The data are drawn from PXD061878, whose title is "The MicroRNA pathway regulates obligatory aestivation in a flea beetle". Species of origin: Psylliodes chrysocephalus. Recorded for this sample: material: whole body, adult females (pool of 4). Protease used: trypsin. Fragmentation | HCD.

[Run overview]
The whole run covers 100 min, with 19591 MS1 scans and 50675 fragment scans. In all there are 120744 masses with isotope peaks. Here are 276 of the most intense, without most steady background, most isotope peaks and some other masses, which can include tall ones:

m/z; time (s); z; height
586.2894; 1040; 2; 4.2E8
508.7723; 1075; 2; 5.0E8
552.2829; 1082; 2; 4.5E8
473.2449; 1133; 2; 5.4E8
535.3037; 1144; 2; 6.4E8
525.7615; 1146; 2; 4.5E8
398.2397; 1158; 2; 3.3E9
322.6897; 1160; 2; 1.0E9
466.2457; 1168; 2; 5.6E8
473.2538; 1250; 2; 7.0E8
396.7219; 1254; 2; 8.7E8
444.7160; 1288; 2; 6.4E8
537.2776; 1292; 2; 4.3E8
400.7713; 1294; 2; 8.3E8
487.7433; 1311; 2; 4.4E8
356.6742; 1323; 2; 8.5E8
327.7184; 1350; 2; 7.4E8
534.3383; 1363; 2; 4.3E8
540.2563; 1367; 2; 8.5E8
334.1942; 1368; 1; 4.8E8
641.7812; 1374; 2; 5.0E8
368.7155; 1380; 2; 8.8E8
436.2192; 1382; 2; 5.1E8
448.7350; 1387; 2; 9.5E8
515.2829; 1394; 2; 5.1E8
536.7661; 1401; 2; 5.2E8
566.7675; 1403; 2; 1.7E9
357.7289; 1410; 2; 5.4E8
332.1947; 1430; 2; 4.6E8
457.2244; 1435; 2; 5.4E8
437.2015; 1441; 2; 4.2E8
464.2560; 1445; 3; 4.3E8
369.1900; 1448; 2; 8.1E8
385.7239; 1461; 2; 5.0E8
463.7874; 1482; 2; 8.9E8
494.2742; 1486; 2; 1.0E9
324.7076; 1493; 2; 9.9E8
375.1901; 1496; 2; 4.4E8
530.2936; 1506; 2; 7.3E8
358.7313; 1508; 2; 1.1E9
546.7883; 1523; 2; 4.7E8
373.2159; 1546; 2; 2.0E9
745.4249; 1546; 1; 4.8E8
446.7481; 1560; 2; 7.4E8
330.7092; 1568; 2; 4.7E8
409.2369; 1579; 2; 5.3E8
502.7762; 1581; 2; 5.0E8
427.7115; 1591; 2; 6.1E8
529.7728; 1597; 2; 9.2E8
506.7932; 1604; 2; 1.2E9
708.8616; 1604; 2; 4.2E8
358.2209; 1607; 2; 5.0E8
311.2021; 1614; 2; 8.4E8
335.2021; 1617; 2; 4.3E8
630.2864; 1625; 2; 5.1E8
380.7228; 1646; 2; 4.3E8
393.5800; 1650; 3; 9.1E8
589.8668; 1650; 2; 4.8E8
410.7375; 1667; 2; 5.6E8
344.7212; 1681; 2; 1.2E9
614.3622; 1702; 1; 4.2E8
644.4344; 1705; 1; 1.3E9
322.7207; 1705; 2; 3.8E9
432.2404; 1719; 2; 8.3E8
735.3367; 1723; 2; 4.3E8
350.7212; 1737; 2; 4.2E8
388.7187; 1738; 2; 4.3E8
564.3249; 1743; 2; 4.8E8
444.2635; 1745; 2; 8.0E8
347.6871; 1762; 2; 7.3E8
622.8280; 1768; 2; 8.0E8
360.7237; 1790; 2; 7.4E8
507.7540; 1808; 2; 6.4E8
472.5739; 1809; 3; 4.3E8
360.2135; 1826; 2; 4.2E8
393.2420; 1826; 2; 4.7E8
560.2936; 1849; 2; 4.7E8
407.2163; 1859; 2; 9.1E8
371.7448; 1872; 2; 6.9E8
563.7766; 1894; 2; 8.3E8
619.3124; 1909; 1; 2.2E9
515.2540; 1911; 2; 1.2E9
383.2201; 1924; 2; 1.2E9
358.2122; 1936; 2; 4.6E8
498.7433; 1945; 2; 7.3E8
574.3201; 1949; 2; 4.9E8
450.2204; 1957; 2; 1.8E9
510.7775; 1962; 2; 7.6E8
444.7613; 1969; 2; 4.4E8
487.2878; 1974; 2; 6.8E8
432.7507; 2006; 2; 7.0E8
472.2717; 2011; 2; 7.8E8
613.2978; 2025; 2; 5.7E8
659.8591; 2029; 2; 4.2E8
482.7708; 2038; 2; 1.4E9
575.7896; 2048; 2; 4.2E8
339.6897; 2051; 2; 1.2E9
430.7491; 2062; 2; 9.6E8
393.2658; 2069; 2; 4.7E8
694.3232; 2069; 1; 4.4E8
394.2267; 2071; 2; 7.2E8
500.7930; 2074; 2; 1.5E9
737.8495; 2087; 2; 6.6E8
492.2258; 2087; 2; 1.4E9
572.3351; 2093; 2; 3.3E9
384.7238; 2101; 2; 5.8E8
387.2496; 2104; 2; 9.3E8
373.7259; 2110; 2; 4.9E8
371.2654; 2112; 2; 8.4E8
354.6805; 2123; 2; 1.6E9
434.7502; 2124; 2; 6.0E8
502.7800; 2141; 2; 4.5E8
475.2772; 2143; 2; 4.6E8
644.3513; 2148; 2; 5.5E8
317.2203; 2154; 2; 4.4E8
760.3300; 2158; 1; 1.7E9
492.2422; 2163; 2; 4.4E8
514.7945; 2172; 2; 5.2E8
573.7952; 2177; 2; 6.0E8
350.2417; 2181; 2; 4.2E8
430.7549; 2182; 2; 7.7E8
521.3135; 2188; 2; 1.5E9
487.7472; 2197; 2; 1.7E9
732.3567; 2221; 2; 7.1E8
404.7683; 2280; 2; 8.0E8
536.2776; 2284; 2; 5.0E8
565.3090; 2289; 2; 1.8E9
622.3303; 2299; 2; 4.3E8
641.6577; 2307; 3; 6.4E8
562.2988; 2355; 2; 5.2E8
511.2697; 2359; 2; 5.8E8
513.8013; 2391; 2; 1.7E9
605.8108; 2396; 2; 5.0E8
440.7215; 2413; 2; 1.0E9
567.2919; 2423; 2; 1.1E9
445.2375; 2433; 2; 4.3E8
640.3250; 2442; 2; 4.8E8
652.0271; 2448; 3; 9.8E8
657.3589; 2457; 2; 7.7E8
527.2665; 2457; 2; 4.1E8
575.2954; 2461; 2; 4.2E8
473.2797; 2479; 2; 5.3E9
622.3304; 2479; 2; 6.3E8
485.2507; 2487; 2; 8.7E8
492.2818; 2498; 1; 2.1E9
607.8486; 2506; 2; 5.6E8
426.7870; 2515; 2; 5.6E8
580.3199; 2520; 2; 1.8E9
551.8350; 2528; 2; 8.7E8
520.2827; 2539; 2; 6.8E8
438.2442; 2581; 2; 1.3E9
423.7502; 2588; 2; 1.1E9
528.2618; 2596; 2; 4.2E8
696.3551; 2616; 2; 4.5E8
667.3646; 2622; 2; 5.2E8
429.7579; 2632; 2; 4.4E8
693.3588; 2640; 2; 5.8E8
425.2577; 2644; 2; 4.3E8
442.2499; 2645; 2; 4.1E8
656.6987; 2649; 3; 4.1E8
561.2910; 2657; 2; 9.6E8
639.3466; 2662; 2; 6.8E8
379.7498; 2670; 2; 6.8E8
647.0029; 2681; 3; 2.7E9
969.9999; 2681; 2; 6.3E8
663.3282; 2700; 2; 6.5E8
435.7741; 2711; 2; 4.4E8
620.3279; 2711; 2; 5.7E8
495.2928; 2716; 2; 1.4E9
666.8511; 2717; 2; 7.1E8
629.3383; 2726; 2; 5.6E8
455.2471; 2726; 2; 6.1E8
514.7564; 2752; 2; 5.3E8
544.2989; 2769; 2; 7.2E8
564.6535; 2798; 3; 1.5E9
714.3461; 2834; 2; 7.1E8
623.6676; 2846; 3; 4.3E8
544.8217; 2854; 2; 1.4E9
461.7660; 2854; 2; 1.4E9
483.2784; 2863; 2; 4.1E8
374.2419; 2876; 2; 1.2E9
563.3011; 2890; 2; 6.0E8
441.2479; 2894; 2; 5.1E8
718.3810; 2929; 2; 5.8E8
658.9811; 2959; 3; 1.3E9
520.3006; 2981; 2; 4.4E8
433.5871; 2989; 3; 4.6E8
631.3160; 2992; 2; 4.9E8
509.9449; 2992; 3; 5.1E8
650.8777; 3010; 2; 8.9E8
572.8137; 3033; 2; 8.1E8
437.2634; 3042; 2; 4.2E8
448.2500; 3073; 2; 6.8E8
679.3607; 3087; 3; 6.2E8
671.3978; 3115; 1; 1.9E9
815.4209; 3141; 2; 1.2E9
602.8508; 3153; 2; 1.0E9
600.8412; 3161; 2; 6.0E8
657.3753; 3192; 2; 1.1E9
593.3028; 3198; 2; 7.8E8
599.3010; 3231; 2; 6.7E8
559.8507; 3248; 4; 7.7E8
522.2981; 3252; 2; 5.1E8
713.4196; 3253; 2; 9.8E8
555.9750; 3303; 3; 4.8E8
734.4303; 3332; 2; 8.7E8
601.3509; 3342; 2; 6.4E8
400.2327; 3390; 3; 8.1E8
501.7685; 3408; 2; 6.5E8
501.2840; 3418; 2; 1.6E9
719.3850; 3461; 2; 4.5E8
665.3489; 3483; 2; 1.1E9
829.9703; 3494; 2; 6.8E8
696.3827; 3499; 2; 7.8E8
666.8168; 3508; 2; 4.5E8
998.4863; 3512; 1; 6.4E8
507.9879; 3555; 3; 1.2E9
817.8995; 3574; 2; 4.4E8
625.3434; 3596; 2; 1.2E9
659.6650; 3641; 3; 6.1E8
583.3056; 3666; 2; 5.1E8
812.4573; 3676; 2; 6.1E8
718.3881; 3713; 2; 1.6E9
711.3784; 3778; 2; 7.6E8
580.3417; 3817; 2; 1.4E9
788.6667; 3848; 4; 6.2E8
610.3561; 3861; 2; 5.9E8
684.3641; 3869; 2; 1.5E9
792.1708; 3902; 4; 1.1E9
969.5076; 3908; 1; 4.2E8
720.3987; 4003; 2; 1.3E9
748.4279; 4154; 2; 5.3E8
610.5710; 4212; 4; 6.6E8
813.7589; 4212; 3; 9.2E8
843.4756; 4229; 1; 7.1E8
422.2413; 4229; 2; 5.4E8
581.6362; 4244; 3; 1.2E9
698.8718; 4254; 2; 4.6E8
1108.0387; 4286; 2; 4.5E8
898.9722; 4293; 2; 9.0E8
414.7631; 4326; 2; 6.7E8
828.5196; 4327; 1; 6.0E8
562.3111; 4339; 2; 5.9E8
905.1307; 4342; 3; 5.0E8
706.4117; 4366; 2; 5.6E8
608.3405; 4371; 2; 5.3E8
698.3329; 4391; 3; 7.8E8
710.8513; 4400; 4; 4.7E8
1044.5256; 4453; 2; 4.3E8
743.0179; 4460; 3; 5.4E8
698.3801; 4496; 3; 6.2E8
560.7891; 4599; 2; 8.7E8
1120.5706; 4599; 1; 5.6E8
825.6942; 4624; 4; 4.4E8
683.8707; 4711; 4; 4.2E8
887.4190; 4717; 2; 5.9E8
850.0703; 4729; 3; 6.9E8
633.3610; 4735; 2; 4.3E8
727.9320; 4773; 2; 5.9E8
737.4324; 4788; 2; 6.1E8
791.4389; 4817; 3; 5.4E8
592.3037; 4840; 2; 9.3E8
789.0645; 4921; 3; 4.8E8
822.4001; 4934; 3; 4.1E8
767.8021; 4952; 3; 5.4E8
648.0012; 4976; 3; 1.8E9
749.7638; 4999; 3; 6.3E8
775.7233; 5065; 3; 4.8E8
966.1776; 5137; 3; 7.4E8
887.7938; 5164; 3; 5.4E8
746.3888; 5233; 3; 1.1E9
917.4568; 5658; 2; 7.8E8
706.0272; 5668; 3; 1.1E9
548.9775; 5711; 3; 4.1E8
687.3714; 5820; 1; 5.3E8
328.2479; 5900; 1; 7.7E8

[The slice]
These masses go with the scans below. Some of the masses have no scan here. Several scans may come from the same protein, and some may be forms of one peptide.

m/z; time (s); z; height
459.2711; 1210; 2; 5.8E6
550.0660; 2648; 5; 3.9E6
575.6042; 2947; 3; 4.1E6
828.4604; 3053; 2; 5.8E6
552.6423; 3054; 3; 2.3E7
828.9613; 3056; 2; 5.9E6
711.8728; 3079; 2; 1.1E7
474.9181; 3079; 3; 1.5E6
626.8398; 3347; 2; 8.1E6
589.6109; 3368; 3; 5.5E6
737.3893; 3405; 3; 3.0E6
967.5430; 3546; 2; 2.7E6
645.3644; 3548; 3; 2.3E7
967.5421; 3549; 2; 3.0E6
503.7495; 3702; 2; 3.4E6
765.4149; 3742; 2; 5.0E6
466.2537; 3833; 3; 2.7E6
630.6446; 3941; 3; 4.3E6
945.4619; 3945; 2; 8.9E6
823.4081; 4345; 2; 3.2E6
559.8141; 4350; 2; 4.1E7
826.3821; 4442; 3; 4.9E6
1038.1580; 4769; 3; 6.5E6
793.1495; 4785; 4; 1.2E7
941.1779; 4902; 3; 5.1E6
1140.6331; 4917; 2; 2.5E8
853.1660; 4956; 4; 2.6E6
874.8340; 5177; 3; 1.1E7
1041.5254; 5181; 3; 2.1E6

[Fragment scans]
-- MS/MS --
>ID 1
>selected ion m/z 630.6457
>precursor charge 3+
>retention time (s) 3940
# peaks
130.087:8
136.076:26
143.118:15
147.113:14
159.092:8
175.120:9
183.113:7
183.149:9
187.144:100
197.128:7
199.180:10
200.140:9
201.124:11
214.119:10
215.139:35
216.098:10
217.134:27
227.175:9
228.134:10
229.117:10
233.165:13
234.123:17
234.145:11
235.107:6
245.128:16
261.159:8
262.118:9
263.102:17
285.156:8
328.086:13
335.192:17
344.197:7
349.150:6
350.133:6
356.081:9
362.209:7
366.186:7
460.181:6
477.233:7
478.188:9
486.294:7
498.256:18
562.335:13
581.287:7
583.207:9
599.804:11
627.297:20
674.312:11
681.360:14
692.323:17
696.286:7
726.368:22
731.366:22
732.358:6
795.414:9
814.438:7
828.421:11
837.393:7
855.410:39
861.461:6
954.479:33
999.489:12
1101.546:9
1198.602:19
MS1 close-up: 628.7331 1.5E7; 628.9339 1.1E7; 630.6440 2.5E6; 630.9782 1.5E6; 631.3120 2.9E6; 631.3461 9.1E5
Best hit: TIFDSQPFVEVEYTSK, probability 0.99
Labelled peaks:
m/z 187.144: a2
m/z 855.410: y7
m/z 215.139: b2
m/z 954.479: y8
m/z 217.134: internal-PF-CO
m/z 136.076: immonium Y
m/z 726.368: y6
m/z 627.297: y5
m/z 1198.602: y10
m/z 498.256: y4
m/z 263.102: internal-FD
m/z 692.323: b6
m/z 335.192: y3
m/z 245.128: internal-PF
m/z 147.113: y1
m/z 233.165: internal-IF-CO
m/z 201.124: internal-VE-CO
m/z 599.804: y10(2+)
m/z 674.312: b6-H2O
m/z 234.145: y2
m/z 216.098: internal-SQ
m/z 229.117: internal-VE
m/z 1101.546: y9
m/z 261.159: internal-IF
m/z 130.087: y1-NH3
m/z 837.393: y7-H2O
m/z 477.233: b4
m/z 344.197: b3-H2O
m/z 362.209: b3
m/z 197.128: b2-H2O
m/z 350.133: internal-FDS
m/z 235.107: internal-FD-CO

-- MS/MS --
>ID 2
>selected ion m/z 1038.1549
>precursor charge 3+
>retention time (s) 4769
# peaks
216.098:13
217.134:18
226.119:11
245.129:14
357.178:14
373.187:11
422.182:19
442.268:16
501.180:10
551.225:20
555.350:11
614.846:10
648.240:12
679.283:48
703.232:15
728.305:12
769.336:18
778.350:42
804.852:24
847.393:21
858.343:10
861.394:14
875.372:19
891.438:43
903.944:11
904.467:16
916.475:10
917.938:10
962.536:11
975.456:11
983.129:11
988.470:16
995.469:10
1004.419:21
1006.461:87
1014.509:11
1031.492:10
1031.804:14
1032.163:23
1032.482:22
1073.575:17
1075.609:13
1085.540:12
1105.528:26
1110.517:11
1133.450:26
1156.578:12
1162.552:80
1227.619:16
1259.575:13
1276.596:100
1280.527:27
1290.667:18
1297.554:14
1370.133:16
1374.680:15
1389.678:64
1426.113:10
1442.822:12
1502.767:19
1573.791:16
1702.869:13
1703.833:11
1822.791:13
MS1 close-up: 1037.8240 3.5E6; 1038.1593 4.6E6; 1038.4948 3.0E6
Best hit: FPQC(+57.02)DNIEEFKEALLNGVDLVQEC(+57.02)SR via the M+2 peak, probability 0.98
Labelled peaks:
m/z 1276.596: y11
m/z 1006.461: y8
m/z 1162.552: y10
m/z 1389.678: y12
m/z 679.283: y5
m/z 891.438: y7
m/z 778.350: y6
m/z 1280.527: b10
m/z 1133.450: b9
m/z 1105.528: y9
m/z 804.852: b13(2+)
m/z 1004.419: b8
m/z 551.225: y4
m/z 875.372: b7
m/z 422.182: y3
m/z 1502.767: y13
m/z 769.336: b12(2+)
m/z 217.134: a2
m/z 988.470: y25(3+)
m/z 442.268: internal-KEAL
m/z 1573.791: y14
m/z 357.178: internal-NIE
m/z 245.129: b2
m/z 861.394: b14(2+)
m/z 1259.575: y11-NH3
m/z 728.305: internal-PQC(+57.02)DNI
m/z 648.240: b5
m/z 226.119: internal-PQ
m/z 373.187: b3
m/z 1110.517: b19(2+)
m/z 858.343: b7-NH3
m/z 917.938: b15(2+)
m/z 501.180: internal-PQC(+57.02)D
m/z 1031.492: precursor-H2O(3+)

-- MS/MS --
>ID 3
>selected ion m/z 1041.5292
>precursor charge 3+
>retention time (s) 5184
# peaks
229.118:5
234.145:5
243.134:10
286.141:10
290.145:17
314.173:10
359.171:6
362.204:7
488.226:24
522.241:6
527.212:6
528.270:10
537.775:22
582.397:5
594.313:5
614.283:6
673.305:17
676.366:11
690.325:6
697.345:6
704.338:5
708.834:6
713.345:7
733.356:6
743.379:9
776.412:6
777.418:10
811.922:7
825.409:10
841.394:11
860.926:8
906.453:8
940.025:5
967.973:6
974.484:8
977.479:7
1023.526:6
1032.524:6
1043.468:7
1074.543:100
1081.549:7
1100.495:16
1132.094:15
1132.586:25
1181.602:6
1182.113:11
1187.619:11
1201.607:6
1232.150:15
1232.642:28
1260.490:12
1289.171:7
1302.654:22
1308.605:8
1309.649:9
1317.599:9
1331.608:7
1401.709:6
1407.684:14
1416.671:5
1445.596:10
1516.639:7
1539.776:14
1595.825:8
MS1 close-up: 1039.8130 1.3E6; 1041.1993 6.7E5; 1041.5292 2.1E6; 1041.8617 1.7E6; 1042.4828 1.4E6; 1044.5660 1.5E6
Best hit: DVGN(+0.98)GTITVTTIGDLSSIDWIERPFEGVK via the M+2 peak, probability 0.60
Labelled peaks:
m/z 1232.642: y22(2+) M+1
m/z 1132.586: y20(2+) M+1
m/z 1232.150: y22(2+)
m/z 1132.094: y20(2+)
m/z 1182.113: y21(2+) M+1
m/z 676.366: y6
m/z 841.394: b9-NH3
m/z 974.484: y17(2+)
m/z 1043.468: b11-NH3
m/z 1081.549: y19(2+)
m/z 1181.602: y21(2+)
m/z 527.212: b6-H2O

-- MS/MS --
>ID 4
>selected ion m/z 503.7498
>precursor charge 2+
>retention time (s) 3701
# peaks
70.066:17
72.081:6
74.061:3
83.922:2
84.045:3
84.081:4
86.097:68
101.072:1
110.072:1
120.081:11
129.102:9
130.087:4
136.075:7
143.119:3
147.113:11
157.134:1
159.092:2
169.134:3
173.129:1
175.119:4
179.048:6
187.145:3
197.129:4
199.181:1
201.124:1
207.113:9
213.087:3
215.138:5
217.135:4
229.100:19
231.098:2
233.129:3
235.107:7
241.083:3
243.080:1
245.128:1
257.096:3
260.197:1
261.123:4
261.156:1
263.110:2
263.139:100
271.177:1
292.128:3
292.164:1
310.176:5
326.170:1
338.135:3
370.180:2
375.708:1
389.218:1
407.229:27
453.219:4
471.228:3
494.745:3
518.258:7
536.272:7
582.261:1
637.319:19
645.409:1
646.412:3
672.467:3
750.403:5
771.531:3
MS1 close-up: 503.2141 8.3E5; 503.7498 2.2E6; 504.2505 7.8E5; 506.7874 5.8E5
Best hit: C(+39.99)LLTEPYK, probability 0.75
Labelled peaks:
m/z 86.097: immonium L/I
m/z 407.229: y3
m/z 637.319: y5
m/z 229.100: a2
m/z 70.066: immonium P
m/z 147.113: y1
m/z 129.102: y1-H2O
m/z 518.258: y4-H2O
m/z 536.272: y4
m/z 136.075: immonium Y
m/z 215.138: internal-LT
m/z 750.403: y6
m/z 310.176: y2
m/z 84.081: immonium K-NH3
m/z 453.219: b4-H2O
m/z 261.123: internal-PY
m/z 130.087: y1-NH3
m/z 197.129: internal-LT-H2O
m/z 233.129: internal-PY-CO
m/z 213.087: internal-TE-H2O
m/z 187.145: internal-LT-CO
m/z 471.228: b4
m/z 84.045: immonium E-H2O
m/z 494.745: precursor-H2O(2+)
m/z 257.096: b2
m/z 74.061: immonium T
m/z 370.180: b3
m/z 231.098: internal-TE
m/z 389.218: y3-H2O
m/z 582.261: b5-H2O
m/z 375.708: y6(2+)
m/z 292.164: y2-H2O

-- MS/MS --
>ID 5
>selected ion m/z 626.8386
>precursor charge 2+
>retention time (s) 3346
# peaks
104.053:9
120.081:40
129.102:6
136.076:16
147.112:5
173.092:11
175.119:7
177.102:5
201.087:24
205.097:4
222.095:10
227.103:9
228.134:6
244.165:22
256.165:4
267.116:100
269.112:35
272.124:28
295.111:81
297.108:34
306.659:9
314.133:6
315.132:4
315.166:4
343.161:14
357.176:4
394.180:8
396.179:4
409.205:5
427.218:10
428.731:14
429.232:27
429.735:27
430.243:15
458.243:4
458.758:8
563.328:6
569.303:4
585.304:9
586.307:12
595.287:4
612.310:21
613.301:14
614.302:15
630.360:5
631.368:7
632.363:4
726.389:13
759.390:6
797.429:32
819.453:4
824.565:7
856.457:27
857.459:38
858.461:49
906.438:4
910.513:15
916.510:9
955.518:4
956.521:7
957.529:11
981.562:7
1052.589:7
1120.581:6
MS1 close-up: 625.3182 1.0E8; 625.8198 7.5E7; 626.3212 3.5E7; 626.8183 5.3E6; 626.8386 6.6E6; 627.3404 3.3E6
Best hit: AEAAIAYFLQR, probability 0.99
Labelled peaks:
m/z 120.081: immonium F
m/z 797.429: y6
m/z 272.124: b3
m/z 201.087: b2
m/z 136.076: immonium Y
m/z 910.513: y7
m/z 343.161: b4
m/z 726.389: y5
m/z 173.092: a2
m/z 1052.589: y9
m/z 175.119: y1
m/z 563.328: y4
m/z 256.165: internal-AAI
m/z 315.166: a4
Probably mixed in: MYVPESLWPK [z=2] - y1 147.112, y2 244.165, b2 295.111, b3 394.180, y3 430.243, y5 630.360, y7 856.457, y8 955.518

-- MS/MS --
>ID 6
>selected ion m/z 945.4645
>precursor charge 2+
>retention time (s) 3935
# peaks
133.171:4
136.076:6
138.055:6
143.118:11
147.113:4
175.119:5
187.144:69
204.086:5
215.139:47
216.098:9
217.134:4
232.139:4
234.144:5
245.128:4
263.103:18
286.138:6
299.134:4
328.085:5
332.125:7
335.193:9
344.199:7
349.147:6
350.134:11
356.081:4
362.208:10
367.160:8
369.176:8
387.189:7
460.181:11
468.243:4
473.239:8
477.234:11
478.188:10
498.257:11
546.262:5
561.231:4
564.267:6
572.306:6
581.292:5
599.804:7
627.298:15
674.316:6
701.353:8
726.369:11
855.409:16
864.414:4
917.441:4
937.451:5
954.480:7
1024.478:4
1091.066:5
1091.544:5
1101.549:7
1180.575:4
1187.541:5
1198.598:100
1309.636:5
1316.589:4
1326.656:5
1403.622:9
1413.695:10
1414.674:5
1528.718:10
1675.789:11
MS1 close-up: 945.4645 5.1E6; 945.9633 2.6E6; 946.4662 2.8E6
The same neutral mass as scan 1, at another charge and at about the same time. The peaks in common include scan 1's y4, y5, y6, y7, y8, y9, y10 and y10(2+).
Best hit: TIFDSQPFVEVEYTSK, probability 0.99
Labelled peaks:
m/z 1198.598: y10
m/z 187.144: a2
m/z 215.139: b2
m/z 263.103: internal-FD
m/z 855.409: y7
m/z 627.298: y5
m/z 498.257: y4
m/z 726.369: y6
m/z 350.134: internal-FDS
m/z 1675.789: y14
m/z 477.234: b4
m/z 1528.718: y13
m/z 1413.695: y12
m/z 362.208: b3
m/z 216.098: internal-SQ
m/z 335.193: y3
m/z 473.239: internal-PFVE
m/z 701.353: internal-PFVEVE
m/z 954.480: y8
m/z 599.804: y10(2+)
m/z 1101.549: y9
m/z 332.125: internal-FDS-H2O
m/z 344.199: b3-H2O
m/z 674.316: b6-H2O
m/z 572.306: internal-PFVEV
m/z 136.076: immonium Y
m/z 564.267: b5
m/z 1309.636: y11-NH3
m/z 234.144: y2
m/z 1326.656: y11
m/z 546.262: b5-H2O
m/z 937.451: y8-NH3
m/z 245.128: internal-PF
m/z 147.113: y1
m/z 217.134: internal-PF-CO

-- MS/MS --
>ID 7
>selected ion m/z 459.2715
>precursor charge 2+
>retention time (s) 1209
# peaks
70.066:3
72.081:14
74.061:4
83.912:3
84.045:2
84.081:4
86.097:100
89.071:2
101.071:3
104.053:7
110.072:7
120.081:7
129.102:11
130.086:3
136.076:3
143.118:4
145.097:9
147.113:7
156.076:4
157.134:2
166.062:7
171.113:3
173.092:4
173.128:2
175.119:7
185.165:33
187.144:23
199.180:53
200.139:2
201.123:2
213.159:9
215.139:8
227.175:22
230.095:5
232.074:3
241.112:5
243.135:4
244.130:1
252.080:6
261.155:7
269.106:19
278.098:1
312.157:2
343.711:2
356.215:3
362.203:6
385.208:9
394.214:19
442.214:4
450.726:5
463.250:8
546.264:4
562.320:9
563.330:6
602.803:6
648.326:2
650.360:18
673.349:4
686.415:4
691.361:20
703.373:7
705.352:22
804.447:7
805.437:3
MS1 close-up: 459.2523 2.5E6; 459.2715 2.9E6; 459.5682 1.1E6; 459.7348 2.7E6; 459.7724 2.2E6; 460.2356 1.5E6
Best hit: ILEVTTNK, probability 0.90
Labelled peaks:
m/z 86.097: immonium L/I
m/z 199.180: a2
m/z 227.175: b2
m/z 691.361: y6
m/z 394.214: y7-NH3(2+)
m/z 72.081: immonium V
m/z 129.102: y1-H2O
m/z 562.320: y5
m/z 215.139: internal-LE-CO
m/z 463.250: y4
m/z 261.155: y2
m/z 147.113: y1
m/z 804.447: y7
m/z 362.203: y3
m/z 84.081: immonium K-NH3
m/z 243.135: internal-LE
m/z 673.349: y6-H2O
m/z 74.061: immonium T
m/z 130.086: y1-NH3
m/z 356.215: b3
m/z 201.123: internal-VT
m/z 84.045: immonium E-H2O
m/z 173.128: internal-VT-CO
m/z 244.130: y2-NH3

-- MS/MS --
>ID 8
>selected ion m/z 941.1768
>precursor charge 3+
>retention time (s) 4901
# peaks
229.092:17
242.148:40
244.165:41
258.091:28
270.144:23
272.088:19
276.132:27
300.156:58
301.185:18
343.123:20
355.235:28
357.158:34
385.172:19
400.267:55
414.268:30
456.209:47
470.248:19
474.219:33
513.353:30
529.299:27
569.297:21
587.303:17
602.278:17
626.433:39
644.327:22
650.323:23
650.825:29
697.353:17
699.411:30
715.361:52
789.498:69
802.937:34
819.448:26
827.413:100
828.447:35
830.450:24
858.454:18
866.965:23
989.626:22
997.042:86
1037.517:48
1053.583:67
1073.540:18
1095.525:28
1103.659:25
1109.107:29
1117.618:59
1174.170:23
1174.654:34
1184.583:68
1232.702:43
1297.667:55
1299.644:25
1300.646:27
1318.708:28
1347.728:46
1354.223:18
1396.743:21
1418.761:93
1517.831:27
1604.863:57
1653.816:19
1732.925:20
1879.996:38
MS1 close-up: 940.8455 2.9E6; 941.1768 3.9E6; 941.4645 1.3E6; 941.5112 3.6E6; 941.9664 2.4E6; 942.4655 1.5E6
Best hit: IADSSLQIIFQSVADENSIYLLRPK via the M+1 peak, probability 0.99
Labelled peaks:
m/z 1418.761: y12
m/z 997.042: y17(2+)
m/z 789.498: y6
m/z 1053.583: y18(2+)
m/z 1117.618: y19(2+)
m/z 300.156: b3
m/z 1604.863: y14
m/z 400.267: y3
m/z 715.361: b7
m/z 456.209: b5-H2O
m/z 1347.728: y11
m/z 1232.702: y10
m/z 244.165: y2
m/z 242.148: internal-LQ
m/z 626.433: y5
m/z 1879.996: y16
m/z 828.447: b8
m/z 802.937: y14(2+)
m/z 474.219: b5
m/z 513.353: y4
m/z 1109.107: y19-NH3(2+)
m/z 355.235: internal-LQI
m/z 1318.708: y23(2+)
m/z 276.132: internal-FQ
m/z 1517.831: y13
m/z 1103.659: y9
m/z 866.965: y15(2+)
m/z 569.297: b6-H2O
m/z 1732.925: y15
m/z 858.454: y15-NH3(2+)
m/z 1354.223: y24(2+)
m/z 587.303: b6
m/z 697.353: b7-H2O

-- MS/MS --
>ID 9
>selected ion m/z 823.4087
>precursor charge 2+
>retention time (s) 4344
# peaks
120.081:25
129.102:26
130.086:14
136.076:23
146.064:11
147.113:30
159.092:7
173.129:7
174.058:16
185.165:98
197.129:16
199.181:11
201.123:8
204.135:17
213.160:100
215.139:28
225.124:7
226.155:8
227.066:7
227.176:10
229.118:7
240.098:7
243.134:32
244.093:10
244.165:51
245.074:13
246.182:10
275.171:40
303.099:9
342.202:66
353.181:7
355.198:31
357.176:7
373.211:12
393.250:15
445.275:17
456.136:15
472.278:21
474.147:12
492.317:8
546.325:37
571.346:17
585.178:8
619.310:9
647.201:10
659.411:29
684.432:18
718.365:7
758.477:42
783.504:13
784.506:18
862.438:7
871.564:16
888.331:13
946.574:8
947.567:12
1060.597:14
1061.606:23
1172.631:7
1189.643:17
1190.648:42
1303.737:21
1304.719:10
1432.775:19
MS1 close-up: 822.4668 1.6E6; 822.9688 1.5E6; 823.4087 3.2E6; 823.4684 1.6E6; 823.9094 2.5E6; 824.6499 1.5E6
Best hit: (+42.01)-MEDNDQIVITGIAGK, probability 0.99
Labelled peaks:
m/z 758.477: y8
m/z 275.171: y3
m/z 546.325: y6
m/z 147.113: y1
m/z 659.411: y7
m/z 129.102: y1-H2O
m/z 445.275: y5
m/z 204.135: y2
m/z 174.058: b1
m/z 871.564: y9
m/z 130.086: y1-NH3
m/z 888.331: b7
m/z 474.147: internal-EDND
m/z 146.064: a1
m/z 647.201: b5
m/z 303.099: b2
m/z 357.176: internal-DQI
Probably mixed in: VLEIENYVLVVEPK [z=2] - b2 213.160, y2 244.165, b3 342.202, y3 373.211, y4 472.278, y5 571.346, y6 684.432, y9 1060.597, y10 1189.643

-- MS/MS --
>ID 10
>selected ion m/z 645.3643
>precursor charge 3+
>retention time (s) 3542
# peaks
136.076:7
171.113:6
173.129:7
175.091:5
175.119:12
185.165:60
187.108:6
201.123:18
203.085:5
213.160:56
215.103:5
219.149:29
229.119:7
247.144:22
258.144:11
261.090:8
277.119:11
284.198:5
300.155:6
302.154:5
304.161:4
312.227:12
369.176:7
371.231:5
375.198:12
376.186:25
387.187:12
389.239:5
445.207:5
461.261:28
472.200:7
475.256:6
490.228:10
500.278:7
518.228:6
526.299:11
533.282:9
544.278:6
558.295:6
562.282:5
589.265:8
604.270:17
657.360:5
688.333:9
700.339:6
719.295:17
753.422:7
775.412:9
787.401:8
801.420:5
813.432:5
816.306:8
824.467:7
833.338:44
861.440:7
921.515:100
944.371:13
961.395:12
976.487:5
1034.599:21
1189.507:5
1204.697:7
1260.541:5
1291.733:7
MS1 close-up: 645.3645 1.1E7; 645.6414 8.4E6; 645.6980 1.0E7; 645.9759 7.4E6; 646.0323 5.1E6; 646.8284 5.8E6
Best hit: VLVAMESGIIPANLHLEK, probability 0.99
Labelled peaks:
m/z 921.515: y8
m/z 185.165: a2
m/z 213.160: b2
m/z 461.261: y8(2+)
m/z 1034.599: y9
m/z 312.227: b3
m/z 387.187: internal-ESGI
m/z 258.144: y2-H2O
m/z 526.299: y4
m/z 533.282: internal-PANLH
m/z 787.401: b8
m/z 261.090: internal-ME
m/z 824.467: y7
m/z 1291.733: y12
m/z 753.422: y6
m/z 1204.697: y11
m/z 171.113: internal-VA
m/z 175.091: internal-AM-CO
m/z 389.239: y3
m/z 203.085: internal-AM
m/z 284.198: internal-LVA
m/z 371.231: y3-H2O
m/z 302.154: internal-VAM
Probably mixed in: VFEVSLADLQNDNDAER [z=3] - y1 175.119, b2 247.144, y2 304.161, y3 375.198, b3 376.186, b4 475.256, y4 490.228, y5 604.270, y6 719.295, y7 833.338, b8 861.440, y8 961.395, y10 1189.507, y11 1260.541

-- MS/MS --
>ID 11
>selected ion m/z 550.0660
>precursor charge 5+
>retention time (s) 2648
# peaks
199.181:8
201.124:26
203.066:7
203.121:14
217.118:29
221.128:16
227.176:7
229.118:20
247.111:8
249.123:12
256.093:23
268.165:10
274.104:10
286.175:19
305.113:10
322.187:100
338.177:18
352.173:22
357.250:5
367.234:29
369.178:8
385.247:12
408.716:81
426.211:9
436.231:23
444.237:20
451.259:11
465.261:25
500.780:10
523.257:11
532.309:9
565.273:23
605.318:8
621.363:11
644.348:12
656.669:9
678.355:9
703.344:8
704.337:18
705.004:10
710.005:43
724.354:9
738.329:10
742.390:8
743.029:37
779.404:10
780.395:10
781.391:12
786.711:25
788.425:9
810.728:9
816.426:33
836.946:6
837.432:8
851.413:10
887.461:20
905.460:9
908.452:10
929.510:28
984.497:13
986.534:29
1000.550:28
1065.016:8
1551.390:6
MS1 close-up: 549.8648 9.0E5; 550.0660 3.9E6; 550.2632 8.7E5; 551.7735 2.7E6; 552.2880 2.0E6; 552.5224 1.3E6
Best hit: IDSAMVC(+57.02)GTHLITHYHETLEFNR via the M+2 peak, probability 0.99
Labelled peaks:
m/z 710.005: y17(3+)
m/z 743.029: y18(3+)
m/z 201.124: a2
m/z 786.711: y19(3+)
m/z 565.273: y4
m/z 256.093: internal-DSA-H2O
m/z 436.231: y3
m/z 229.118: b2
m/z 984.497: y16(2+)
m/z 523.257: y8(2+)
m/z 780.395: y12(2+)
m/z 274.104: internal-DSA
m/z 779.404: y6
m/z 908.452: y7
m/z 656.669: y16(3+)
m/z 905.460: y14(2+)
m/z 678.355: y5
m/z 369.178: b4-H2O

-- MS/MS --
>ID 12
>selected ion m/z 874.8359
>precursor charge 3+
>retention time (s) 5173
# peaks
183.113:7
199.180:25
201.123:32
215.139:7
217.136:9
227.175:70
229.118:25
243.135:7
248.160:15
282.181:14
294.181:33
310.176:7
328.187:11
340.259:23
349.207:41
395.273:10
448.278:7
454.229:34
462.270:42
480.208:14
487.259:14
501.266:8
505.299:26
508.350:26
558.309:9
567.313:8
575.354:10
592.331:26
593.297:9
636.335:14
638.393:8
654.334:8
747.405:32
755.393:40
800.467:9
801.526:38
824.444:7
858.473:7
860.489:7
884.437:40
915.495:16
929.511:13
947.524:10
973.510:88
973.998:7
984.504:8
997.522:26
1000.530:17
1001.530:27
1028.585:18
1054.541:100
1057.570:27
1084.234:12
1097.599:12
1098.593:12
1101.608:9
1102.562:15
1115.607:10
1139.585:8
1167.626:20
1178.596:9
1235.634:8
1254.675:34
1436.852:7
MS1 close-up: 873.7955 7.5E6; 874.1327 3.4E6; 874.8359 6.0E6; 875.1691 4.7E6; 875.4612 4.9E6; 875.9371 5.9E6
Best hit: ILLPAPPVPAGLDISIGLEYSGVTTK via the M+1 peak, probability 0.99
Labelled peaks:
m/z 1054.541: y10
m/z 227.175: b2
m/z 462.270: internal-PAPPV
m/z 349.207: y3
m/z 755.393: y7
m/z 884.437: y8
m/z 801.526: b8
m/z 454.229: internal-PAGLD
m/z 294.181: internal-PPV
m/z 201.123: internal-IS
m/z 1057.570: y21(2+)
m/z 508.350: b5
m/z 592.331: y6
m/z 997.522: y9
m/z 505.299: y5
m/z 229.118: internal-LD
m/z 199.180: a2
m/z 340.259: b3
m/z 1167.626: y11
m/z 1000.530: y20-NH3(2+)
m/z 248.160: y2
m/z 282.181: internal-LPA
m/z 567.313: internal-PAGLDI
m/z 215.139: internal-LE-CO
m/z 448.278: y4
m/z 183.113: internal-IS-H2O
m/z 1436.852: b15-H2O
m/z 243.135: internal-LE

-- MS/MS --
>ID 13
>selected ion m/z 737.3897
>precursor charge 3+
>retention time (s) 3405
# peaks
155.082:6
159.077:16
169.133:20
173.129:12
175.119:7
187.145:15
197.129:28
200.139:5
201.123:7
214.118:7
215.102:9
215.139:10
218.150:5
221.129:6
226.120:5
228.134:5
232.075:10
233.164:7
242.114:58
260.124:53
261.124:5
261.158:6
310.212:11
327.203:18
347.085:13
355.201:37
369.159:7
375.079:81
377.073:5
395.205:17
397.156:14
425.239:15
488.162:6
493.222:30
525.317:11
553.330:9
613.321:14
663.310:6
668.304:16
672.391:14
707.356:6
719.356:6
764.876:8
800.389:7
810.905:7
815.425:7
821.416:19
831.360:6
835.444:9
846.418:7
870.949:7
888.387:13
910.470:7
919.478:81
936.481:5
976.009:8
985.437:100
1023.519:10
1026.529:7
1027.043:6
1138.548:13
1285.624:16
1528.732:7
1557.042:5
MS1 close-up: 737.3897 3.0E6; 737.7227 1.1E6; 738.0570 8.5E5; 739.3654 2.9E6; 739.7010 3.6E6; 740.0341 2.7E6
Best hit: SATLPVIDKFDSTYFGIHAK, probability 0.99
Labelled peaks:
m/z 919.478: y16(2+)
m/z 242.114: b3-H2O
m/z 260.124: b3
m/z 355.201: b4-H2O
m/z 197.129: internal-PV
m/z 169.133: internal-PV-CO
m/z 821.416: y14(2+)
m/z 1285.624: y11
m/z 159.077: b2
m/z 425.239: internal-PVID
m/z 187.145: internal-TL-CO
m/z 672.391: y6
m/z 1138.548: y10
m/z 525.317: y5
m/z 310.212: internal-LPV
m/z 215.139: internal-TL
m/z 1023.519: y9
m/z 835.444: y7
m/z 553.330: internal-PVIDK
m/z 976.009: y17(2+)
m/z 764.876: y13(2+)
m/z 201.123: y2-NH3
m/z 870.949: y15(2+)
m/z 1528.732: y13
m/z 910.470: y16-H2O(2+)
m/z 1026.529: y18(2+)
m/z 707.356: y12(2+)
m/z 936.481: y8
m/z 218.150: y2
m/z 200.139: y2-H2O

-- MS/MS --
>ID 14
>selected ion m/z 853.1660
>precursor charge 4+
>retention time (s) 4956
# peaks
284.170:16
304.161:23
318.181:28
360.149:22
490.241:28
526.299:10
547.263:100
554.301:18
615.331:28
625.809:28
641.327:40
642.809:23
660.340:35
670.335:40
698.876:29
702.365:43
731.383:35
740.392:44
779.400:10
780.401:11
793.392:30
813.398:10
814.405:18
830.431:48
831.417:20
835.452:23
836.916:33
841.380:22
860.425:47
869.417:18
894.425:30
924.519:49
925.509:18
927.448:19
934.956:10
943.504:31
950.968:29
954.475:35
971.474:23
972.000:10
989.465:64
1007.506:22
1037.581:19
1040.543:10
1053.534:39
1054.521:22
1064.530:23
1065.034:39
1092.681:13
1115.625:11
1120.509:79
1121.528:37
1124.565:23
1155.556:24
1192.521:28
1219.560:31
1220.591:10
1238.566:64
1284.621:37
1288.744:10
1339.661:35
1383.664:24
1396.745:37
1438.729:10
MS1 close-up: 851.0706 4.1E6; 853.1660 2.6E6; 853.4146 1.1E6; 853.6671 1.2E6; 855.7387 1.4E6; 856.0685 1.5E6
Best hit: TEEAVIHFLDEVSANQDDPDFLALVDEIHK, probability 0.90
Labelled peaks:
m/z 924.519: y8
m/z 740.392: y6
m/z 641.327: y5
m/z 1284.621: b11
m/z 1396.745: y12
m/z 698.876: y12(2+)
m/z 1383.664: b12
m/z 1155.556: b10
m/z 642.809: b11(2+)
m/z 835.452: y7-H2O
m/z 1054.521: y19-H2O(2+)
m/z 1037.581: y9
m/z 927.448: b8
m/z 869.417: y15-NH3(2+)
m/z 284.170: y2
m/z 780.401: b7
m/z 1040.543: b9
m/z 526.299: y4
m/z 934.956: y16(2+)

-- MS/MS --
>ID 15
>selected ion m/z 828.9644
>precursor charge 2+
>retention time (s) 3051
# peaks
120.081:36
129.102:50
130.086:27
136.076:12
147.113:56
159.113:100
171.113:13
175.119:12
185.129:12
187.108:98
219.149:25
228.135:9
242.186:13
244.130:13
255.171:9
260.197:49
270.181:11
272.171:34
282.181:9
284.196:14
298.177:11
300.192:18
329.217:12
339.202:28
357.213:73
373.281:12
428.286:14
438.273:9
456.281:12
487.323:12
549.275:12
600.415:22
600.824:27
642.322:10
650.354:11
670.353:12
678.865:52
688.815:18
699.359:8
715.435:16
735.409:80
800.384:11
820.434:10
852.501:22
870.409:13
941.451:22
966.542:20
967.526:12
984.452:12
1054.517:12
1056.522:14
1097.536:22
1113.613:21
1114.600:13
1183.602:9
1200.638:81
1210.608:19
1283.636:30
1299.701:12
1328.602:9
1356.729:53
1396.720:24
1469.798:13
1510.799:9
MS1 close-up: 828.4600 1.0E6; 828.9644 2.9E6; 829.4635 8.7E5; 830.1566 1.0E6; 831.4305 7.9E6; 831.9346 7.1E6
Best hit: SVIGVSFNHDLNIIK via the M+1 peak, probability 0.99
Labelled peaks:
m/z 159.113: a2
m/z 187.108: b2
m/z 1200.638: y10
m/z 735.409: y13(2+)
m/z 357.213: b4
m/z 147.113: y1
m/z 1356.729: y12
m/z 678.865: y12(2+)
m/z 129.102: y1-H2O
m/z 260.197: y2
m/z 120.081: immonium F
m/z 1283.636: b12
m/z 339.202: b4-H2O
m/z 600.824: y10(2+)
m/z 130.086: y1-NH3
m/z 1396.720: b13
m/z 600.415: y5
m/z 852.501: y7
m/z 1113.613: y9
m/z 966.542: y8
m/z 300.192: b3
m/z 715.435: y6
m/z 1056.522: b10
m/z 428.286: a5
m/z 171.113: internal-IG
m/z 244.130: internal-GVS
m/z 1469.798: y13
m/z 242.186: y2-H2O
m/z 456.281: b5
m/z 373.281: y3
m/z 487.323: y4
m/z 1299.701: y11
m/z 329.217: a4
m/z 670.353: y12-NH3(2+)
m/z 270.181: internal-VIG
m/z 650.354: y11(2+)
m/z 642.322: b12(2+)
m/z 228.135: internal-LN
m/z 1183.602: y10-NH3
m/z 282.181: b3-H2O
m/z 438.273: b5-H2O

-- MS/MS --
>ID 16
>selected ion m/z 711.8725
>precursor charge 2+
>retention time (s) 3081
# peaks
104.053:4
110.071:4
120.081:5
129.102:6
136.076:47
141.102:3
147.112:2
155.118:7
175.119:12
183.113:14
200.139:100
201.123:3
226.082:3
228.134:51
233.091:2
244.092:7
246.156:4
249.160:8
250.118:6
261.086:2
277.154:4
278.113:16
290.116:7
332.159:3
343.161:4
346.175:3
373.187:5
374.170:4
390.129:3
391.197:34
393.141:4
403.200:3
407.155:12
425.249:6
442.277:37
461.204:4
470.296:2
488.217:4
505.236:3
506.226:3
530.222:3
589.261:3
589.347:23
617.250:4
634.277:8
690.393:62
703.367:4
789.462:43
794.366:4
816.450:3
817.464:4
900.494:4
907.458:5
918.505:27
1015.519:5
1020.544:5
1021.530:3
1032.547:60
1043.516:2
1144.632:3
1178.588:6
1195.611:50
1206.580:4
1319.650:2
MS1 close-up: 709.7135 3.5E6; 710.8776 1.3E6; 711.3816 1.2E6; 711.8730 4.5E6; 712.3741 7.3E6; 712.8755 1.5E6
Best hit: NLYNEVTFPVAR, probability 0.99
Labelled peaks:
m/z 200.139: a2
m/z 690.393: y6
m/z 1032.547: y9
m/z 228.134: b2
m/z 1195.611: y10
m/z 136.076: immonium Y
m/z 789.462: y7
m/z 442.277: y4
m/z 391.197: b3
m/z 918.505: y8
m/z 589.347: y5
m/z 278.113: internal-YN
m/z 183.113: internal-VT-H2O
m/z 407.155: internal-YNE
m/z 175.119: y1
m/z 634.277: b5
m/z 249.160: internal-LY-CO
m/z 244.092: internal-NE
m/z 425.249: y4-NH3
m/z 250.118: internal-YN-CO
m/z 1178.588: y10-NH3
m/z 120.081: immonium F
m/z 1015.519: y9-NH3
m/z 373.187: b3-H2O
m/z 343.161: internal-NEV
m/z 900.494: y8-H2O
m/z 617.250: b5-NH3
m/z 246.156: y2
m/z 374.170: b3-NH3
m/z 277.154: internal-LY
m/z 488.217: b4-NH3
m/z 505.236: b4
m/z 506.226: internal-YNEV
m/z 201.123: internal-VT
m/z 346.175: internal-TFP
m/z 226.082: internal-NE-H2O

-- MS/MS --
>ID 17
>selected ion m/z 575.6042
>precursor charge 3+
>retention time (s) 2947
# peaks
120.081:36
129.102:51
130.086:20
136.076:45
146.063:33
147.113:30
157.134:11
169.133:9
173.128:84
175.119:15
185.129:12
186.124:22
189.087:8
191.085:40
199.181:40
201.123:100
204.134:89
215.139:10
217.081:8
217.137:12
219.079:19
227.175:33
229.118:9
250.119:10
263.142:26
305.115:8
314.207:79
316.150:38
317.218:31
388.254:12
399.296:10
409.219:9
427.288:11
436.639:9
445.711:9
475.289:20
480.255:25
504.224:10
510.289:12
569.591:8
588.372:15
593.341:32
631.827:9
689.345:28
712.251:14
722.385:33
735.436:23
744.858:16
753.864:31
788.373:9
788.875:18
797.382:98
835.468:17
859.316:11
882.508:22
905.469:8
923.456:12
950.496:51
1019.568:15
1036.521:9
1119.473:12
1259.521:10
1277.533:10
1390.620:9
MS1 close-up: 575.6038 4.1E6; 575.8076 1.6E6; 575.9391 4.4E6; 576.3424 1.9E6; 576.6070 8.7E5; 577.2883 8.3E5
Best hit: MSEDNEHFFLSAIGK, probability 0.99
Labelled peaks:
m/z 797.382: y14(2+)
m/z 204.134: y2
m/z 129.102: y1-H2O
m/z 191.085: a2
m/z 120.081: immonium F
m/z 753.864: y13(2+)
m/z 317.218: y3
m/z 147.113: y1
m/z 689.345: y12(2+)
m/z 735.436: y7
m/z 882.508: y8
m/z 186.124: y2-H2O
m/z 475.289: y5
m/z 130.086: y1-NH3
m/z 219.079: b2
m/z 788.875: y14-NH3(2+)
m/z 744.858: y13-H2O(2+)
m/z 1019.568: y9
m/z 588.372: y6
m/z 510.289: y9(2+)
m/z 388.254: y4
m/z 631.827: y11(2+)
m/z 788.373: y14-H2O(2+)

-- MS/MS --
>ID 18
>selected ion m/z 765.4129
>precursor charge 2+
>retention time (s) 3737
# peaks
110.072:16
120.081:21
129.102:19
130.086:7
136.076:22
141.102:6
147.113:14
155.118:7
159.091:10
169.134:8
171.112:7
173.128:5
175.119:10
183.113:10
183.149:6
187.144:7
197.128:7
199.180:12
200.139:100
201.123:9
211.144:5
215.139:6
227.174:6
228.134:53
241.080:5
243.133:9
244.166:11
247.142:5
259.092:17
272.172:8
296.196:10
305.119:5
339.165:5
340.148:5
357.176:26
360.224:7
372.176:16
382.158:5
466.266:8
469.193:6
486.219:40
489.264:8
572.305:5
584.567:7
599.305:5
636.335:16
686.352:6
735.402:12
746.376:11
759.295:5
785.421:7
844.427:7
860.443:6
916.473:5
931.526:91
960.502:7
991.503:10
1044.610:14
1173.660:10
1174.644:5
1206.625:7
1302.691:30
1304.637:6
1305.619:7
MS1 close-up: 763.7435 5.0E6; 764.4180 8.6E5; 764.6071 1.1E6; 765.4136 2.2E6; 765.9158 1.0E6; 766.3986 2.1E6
Best hit: NIEELPVVFENVK, probability 0.99
Labelled peaks:
m/z 200.139: a2
m/z 931.526: y8
m/z 228.134: b2
m/z 486.219: b4
m/z 1302.691: y11
m/z 357.176: b3
m/z 120.081: immonium F
m/z 129.102: y1-H2O
m/z 259.092: internal-EE
m/z 636.335: y5
m/z 372.176: internal-IEE
m/z 1044.610: y9
m/z 147.113: y1
m/z 735.402: y6
m/z 296.196: internal-PVV
m/z 1173.660: y10
m/z 243.133: internal-IE
m/z 169.134: internal-PV-CO
m/z 489.264: y4
m/z 466.266: y8(2+)
m/z 197.128: internal-PV
m/z 130.086: y1-NH3
m/z 360.224: y3
m/z 686.352: internal-PVVFEN
m/z 215.139: internal-IE-CO
m/z 469.193: b4-NH3
m/z 183.149: internal-LP-CO
m/z 340.148: b3-NH3
m/z 339.165: b3-H2O
m/z 599.305: b5
m/z 241.080: internal-EE-H2O
m/z 572.305: internal-PVVFE
m/z 211.144: internal-LP
m/z 247.142: internal-VF

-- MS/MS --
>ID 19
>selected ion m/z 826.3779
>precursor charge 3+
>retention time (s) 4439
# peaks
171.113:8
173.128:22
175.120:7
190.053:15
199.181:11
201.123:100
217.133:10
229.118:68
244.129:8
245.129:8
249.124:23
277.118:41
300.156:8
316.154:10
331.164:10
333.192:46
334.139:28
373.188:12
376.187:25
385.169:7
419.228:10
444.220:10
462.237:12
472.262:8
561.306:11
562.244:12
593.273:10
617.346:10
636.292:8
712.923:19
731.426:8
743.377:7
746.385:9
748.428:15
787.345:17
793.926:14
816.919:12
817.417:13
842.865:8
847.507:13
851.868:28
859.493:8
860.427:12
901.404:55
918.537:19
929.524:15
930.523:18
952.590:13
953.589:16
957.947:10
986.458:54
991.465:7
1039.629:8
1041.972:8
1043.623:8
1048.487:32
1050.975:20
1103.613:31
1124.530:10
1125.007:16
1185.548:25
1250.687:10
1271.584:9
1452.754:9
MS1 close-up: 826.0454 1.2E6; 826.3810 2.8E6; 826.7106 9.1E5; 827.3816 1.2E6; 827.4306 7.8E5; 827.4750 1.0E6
Best hit: DLFEGIVEC(+57.02)DIHGMNGQVEWK via the M+1 peak, probability 0.99
Labelled peaks:
m/z 201.123: a2
m/z 229.118: b2
m/z 901.404: y15(2+)
m/z 986.458: y17(2+)
m/z 333.192: y2
m/z 277.118: internal-FE
m/z 1048.487: y9
m/z 851.868: y14(2+)
m/z 334.139: internal-FEG
m/z 376.187: b3
m/z 1185.548: y10
m/z 249.124: internal-FE-CO
m/z 1050.975: y18(2+)
m/z 787.345: y13(2+)
m/z 462.237: y3
m/z 562.244: b5
m/z 860.427: y7
m/z 561.306: y4
m/z 593.273: y10(2+)
m/z 957.947: y16(2+)
m/z 444.220: y3-H2O
m/z 746.385: y6
m/z 300.156: internal-EGI
m/z 1041.972: y18-H2O(2+)
m/z 842.865: y14-H2O(2+)
m/z 171.113: internal-GI
m/z 991.465: y8

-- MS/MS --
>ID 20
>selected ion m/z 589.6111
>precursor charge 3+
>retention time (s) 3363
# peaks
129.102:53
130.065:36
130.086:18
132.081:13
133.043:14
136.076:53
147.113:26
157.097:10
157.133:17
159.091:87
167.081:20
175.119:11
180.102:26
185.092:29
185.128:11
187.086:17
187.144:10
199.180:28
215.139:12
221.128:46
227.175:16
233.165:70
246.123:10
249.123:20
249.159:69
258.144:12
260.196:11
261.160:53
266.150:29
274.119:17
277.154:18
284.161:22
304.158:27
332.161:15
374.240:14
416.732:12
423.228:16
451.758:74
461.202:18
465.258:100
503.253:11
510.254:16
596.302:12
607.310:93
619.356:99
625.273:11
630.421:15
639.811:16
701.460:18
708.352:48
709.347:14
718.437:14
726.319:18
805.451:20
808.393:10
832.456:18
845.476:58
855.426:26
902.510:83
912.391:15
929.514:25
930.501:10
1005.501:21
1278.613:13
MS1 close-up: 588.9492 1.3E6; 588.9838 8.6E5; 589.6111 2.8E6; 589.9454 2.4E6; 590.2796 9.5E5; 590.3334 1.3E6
Best hit: WDHSVTWFTPSFEK, probability 0.99
Labelled peaks:
m/z 607.310: y5
m/z 159.091: immonium W
m/z 129.102: y1-H2O
m/z 708.352: y6
m/z 304.158: y5(2+)
m/z 855.426: y7
m/z 147.113: y1
m/z 726.319: b6
m/z 130.086: y1-NH3
m/z 461.202: internal-PSFE
m/z 274.119: a2
m/z 423.228: y3
m/z 510.254: y4
m/z 912.391: b7
m/z 332.161: internal-PSF
m/z 258.144: y2-H2O
m/z 625.273: b5

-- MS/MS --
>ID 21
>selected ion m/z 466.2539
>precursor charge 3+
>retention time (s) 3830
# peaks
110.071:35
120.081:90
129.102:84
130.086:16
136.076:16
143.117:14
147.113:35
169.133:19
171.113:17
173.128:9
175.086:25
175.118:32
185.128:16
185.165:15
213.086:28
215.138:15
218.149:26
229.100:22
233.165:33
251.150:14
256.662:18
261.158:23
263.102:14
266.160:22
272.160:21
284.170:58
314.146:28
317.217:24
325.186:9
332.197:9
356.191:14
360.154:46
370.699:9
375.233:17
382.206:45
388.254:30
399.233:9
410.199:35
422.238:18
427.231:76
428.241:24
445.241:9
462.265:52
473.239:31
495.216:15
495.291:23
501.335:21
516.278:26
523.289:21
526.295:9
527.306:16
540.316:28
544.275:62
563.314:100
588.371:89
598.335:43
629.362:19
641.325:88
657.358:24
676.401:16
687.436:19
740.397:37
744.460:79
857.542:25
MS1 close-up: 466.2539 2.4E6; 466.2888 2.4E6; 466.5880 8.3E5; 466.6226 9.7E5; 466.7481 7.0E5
Against scan 14, this peptide measures about 2012.90 Da lighter. The peaks in common include that scan's y2, y4, y5 and y6.
Best hit: PDFLALVDEIHK, probability 0.99
Labelled peaks:
m/z 120.081: immonium F
m/z 641.325: y5
m/z 129.102: y1-H2O
m/z 544.275: b5
m/z 284.170: y2
m/z 360.154: b3
m/z 740.397: y6
m/z 110.071: immonium H
m/z 147.113: y1
m/z 473.239: b4
m/z 213.086: b2
m/z 516.278: a5
m/z 657.358: b6
m/z 266.160: y2-H2O
m/z 629.362: a6
m/z 130.086: y1-NH3
m/z 495.216: internal-DEIH
m/z 526.295: y4
m/z 370.699: y6(2+)
m/z 332.197: internal-FLA
m/z 445.241: a4

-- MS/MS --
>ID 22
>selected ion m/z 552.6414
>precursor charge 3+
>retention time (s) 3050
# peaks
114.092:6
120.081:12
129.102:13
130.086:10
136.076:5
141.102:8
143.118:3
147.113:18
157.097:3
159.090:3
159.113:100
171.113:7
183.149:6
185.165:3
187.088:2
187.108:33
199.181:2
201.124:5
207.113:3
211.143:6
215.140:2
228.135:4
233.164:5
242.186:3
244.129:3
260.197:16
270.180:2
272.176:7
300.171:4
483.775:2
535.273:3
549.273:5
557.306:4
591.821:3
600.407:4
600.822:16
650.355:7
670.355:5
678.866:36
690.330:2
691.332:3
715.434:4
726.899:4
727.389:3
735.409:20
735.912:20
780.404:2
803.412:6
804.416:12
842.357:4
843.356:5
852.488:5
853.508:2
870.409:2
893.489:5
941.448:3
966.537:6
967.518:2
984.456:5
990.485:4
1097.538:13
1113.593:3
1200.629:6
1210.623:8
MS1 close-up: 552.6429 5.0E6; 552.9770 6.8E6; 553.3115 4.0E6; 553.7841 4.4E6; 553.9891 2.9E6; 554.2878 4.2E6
Best hit: SVIGVSFNHDLNIIK, probability 0.99
Labelled peaks:
m/z 159.113: a2
m/z 678.866: y12(2+)
m/z 187.108: b2
m/z 735.912: y13(2+) M+1
m/z 735.409: y13(2+)
m/z 147.113: y1
m/z 600.822: y10(2+)
m/z 260.197: y2
m/z 129.102: y1-H2O
m/z 120.081: immonium F
m/z 804.416: b8
m/z 130.086: y1-NH3
m/z 171.113: internal-IG
m/z 650.355: y11(2+)
m/z 966.537: y8
m/z 1200.629: y10
m/z 670.355: y12-NH3(2+)
m/z 852.488: y7
m/z 600.407: y5
m/z 715.434: y6
m/z 557.306: y9(2+)
m/z 228.135: internal-LN
m/z 726.899: y13-NH3(2+)
m/z 143.118: internal-IG-CO
m/z 244.129: internal-GVS
m/z 591.821: y10-H2O(2+)
m/z 242.186: y2-H2O
m/z 1113.593: y9
m/z 157.097: internal-GV
m/z 483.775: y8(2+)
m/z 270.180: internal-VIG

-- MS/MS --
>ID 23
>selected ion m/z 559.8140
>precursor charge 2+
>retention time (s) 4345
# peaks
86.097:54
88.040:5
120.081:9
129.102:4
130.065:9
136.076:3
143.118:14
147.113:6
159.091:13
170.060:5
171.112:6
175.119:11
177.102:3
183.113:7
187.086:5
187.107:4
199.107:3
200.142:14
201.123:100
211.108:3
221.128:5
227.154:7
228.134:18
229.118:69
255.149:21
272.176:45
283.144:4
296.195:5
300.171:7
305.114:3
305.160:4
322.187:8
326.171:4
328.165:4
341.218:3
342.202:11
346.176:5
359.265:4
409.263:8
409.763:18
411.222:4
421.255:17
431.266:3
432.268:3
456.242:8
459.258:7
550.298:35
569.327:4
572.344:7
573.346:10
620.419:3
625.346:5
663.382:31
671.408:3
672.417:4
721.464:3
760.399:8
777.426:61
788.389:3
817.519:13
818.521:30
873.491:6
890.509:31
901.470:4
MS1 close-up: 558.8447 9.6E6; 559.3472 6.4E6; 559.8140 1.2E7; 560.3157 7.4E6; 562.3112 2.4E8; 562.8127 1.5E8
Best hit: DLLNIEVFR, probability 0.99
Labelled peaks:
m/z 201.123: a2
m/z 229.118: b2
m/z 777.426: y6
m/z 86.097: immonium L/I
m/z 550.298: y4
m/z 890.509: y7
m/z 663.382: y5
m/z 228.134: internal-LN
m/z 421.255: y3
m/z 342.202: b3
m/z 175.119: y1
m/z 120.081: immonium F
m/z 760.399: y6-NH3
m/z 456.242: b4
m/z 322.187: y2
m/z 88.040: a1
m/z 569.327: b5
m/z 305.160: y2-NH3
m/z 341.218: internal-LLN
m/z 211.108: b2-H2O

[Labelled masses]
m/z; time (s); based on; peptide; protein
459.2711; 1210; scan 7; ILEVTTNK; Fatty acid synthase (A0A9P0G9W7)
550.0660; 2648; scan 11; IDSAMVC(+57.02)GTHLITHYHETLEFNR via the M+2 peak; Fatty acid synthase (A0A9P0G9W7)
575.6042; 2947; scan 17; MSEDNEHFFLSAIGK; Fatty acid synthase (A0A9P0G9W7)
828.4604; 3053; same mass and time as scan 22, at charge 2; SVIGVSFNHDLNIIK; Fatty acid synthase (A0A9P0G9W7)
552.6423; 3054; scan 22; SVIGVSFNHDLNIIK; Fatty acid synthase (A0A9P0G9W7)
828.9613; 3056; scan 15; SVIGVSFNHDLNIIK via the M+1 peak; Fatty acid synthase (A0A9P0G9W7)
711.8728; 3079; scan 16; NLYNEVTFPVAR; Fatty acid synthase (A0A9P0G9W7)
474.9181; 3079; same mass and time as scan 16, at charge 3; NLYNEVTFPVAR; Fatty acid synthase (A0A9P0G9W7)
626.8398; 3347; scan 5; AEAAIAYFLQR; Fatty acid synthase (A0A9P0G9W7)
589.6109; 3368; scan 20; WDHSVTWFTPSFEK; Fatty acid synthase (A0A9P0G9W7)
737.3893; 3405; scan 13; SATLPVIDKFDSTYFGIHAK; Fatty acid synthase (A0A9P0G9W7)
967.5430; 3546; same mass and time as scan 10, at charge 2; VLVAMESGIIPANLHLEK; Fatty acid synthase (A0A9P0G9W7)
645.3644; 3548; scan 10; VLVAMESGIIPANLHLEK; Fatty acid synthase (A0A9P0G9W7)
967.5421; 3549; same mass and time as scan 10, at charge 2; VLVAMESGIIPANLHLEK; Fatty acid synthase (A0A9P0G9W7)
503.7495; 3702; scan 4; C(+39.99)LLTEPYK (uncertain); Fatty acid synthase (A0A9P0G9W7), if the peptide is right
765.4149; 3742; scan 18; NIEELPVVFENVK; Fatty acid synthase (A0A9P0G9W7)
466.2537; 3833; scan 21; PDFLALVDEIHK; Fatty acid synthase (A0A9P0G9W7)
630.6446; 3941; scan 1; TIFDSQPFVEVEYTSK; Fatty acid synthase (A0A9P0G9W7)
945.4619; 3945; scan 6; TIFDSQPFVEVEYTSK; Fatty acid synthase (A0A9P0G9W7)
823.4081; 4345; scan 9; (+42.01)-MEDNDQIVITGIAGK; Fatty acid synthase (A0A9P0G9W7)
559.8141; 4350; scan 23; DLLNIEVFR; Fatty acid synthase (A0A9P0G9W7)
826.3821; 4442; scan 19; DLFEGIVEC(+57.02)DIHGMNGQVEWK via the M+1 peak; Fatty acid synthase (A0A9P0G9W7)
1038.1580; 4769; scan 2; FPQC(+57.02)DNIEEFKEALLNGVDLVQEC(+57.02)SR via the M+2 peak; Fatty acid synthase (A0A9P0G9W7)
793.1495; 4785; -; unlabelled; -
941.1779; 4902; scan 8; IADSSLQIIFQSVADENSIYLLRPK via the M+1 peak; Fatty acid synthase (A0A9P0G9W7)
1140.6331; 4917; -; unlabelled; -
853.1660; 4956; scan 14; TEEAVIHFLDEVSANQDDPDFLALVDEIHK; Fatty acid synthase (A0A9P0G9W7)
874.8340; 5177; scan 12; ILLPAPPVPAGLDISIGLEYSGVTTK via the M+1 peak; Fatty acid synthase (A0A9P0G9W7)
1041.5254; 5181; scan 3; DVGN(+0.98)GTITVTTIGDLSSIDWIERPFEGVK via the M+2 peak (uncertain); Fatty acid synthase (A0A9P0G9W7), if the peptide is right

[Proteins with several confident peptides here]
- Scans 1, 2, 5, 6, 7, 8, 9, 10, 11, 12, 13, 14, 15, 16, 17, 18, 19, 20, 21, 22 and 23: 19 peptides of Fatty acid synthase (PSYICH_LOCUS3221, A0A9P0G9W7). These scans cover residues 1-41, 54-73, 182-204, 227-237, 346-363, 431-460, 508-516, 787-801, 813-824, 835-848, 899-911, 995-1015, 1062-1076, 1144-1151, 1162-1177, 1223-1247 and 1417-1442 of its 2318 residues. Scans 3 and 4 may belong here too.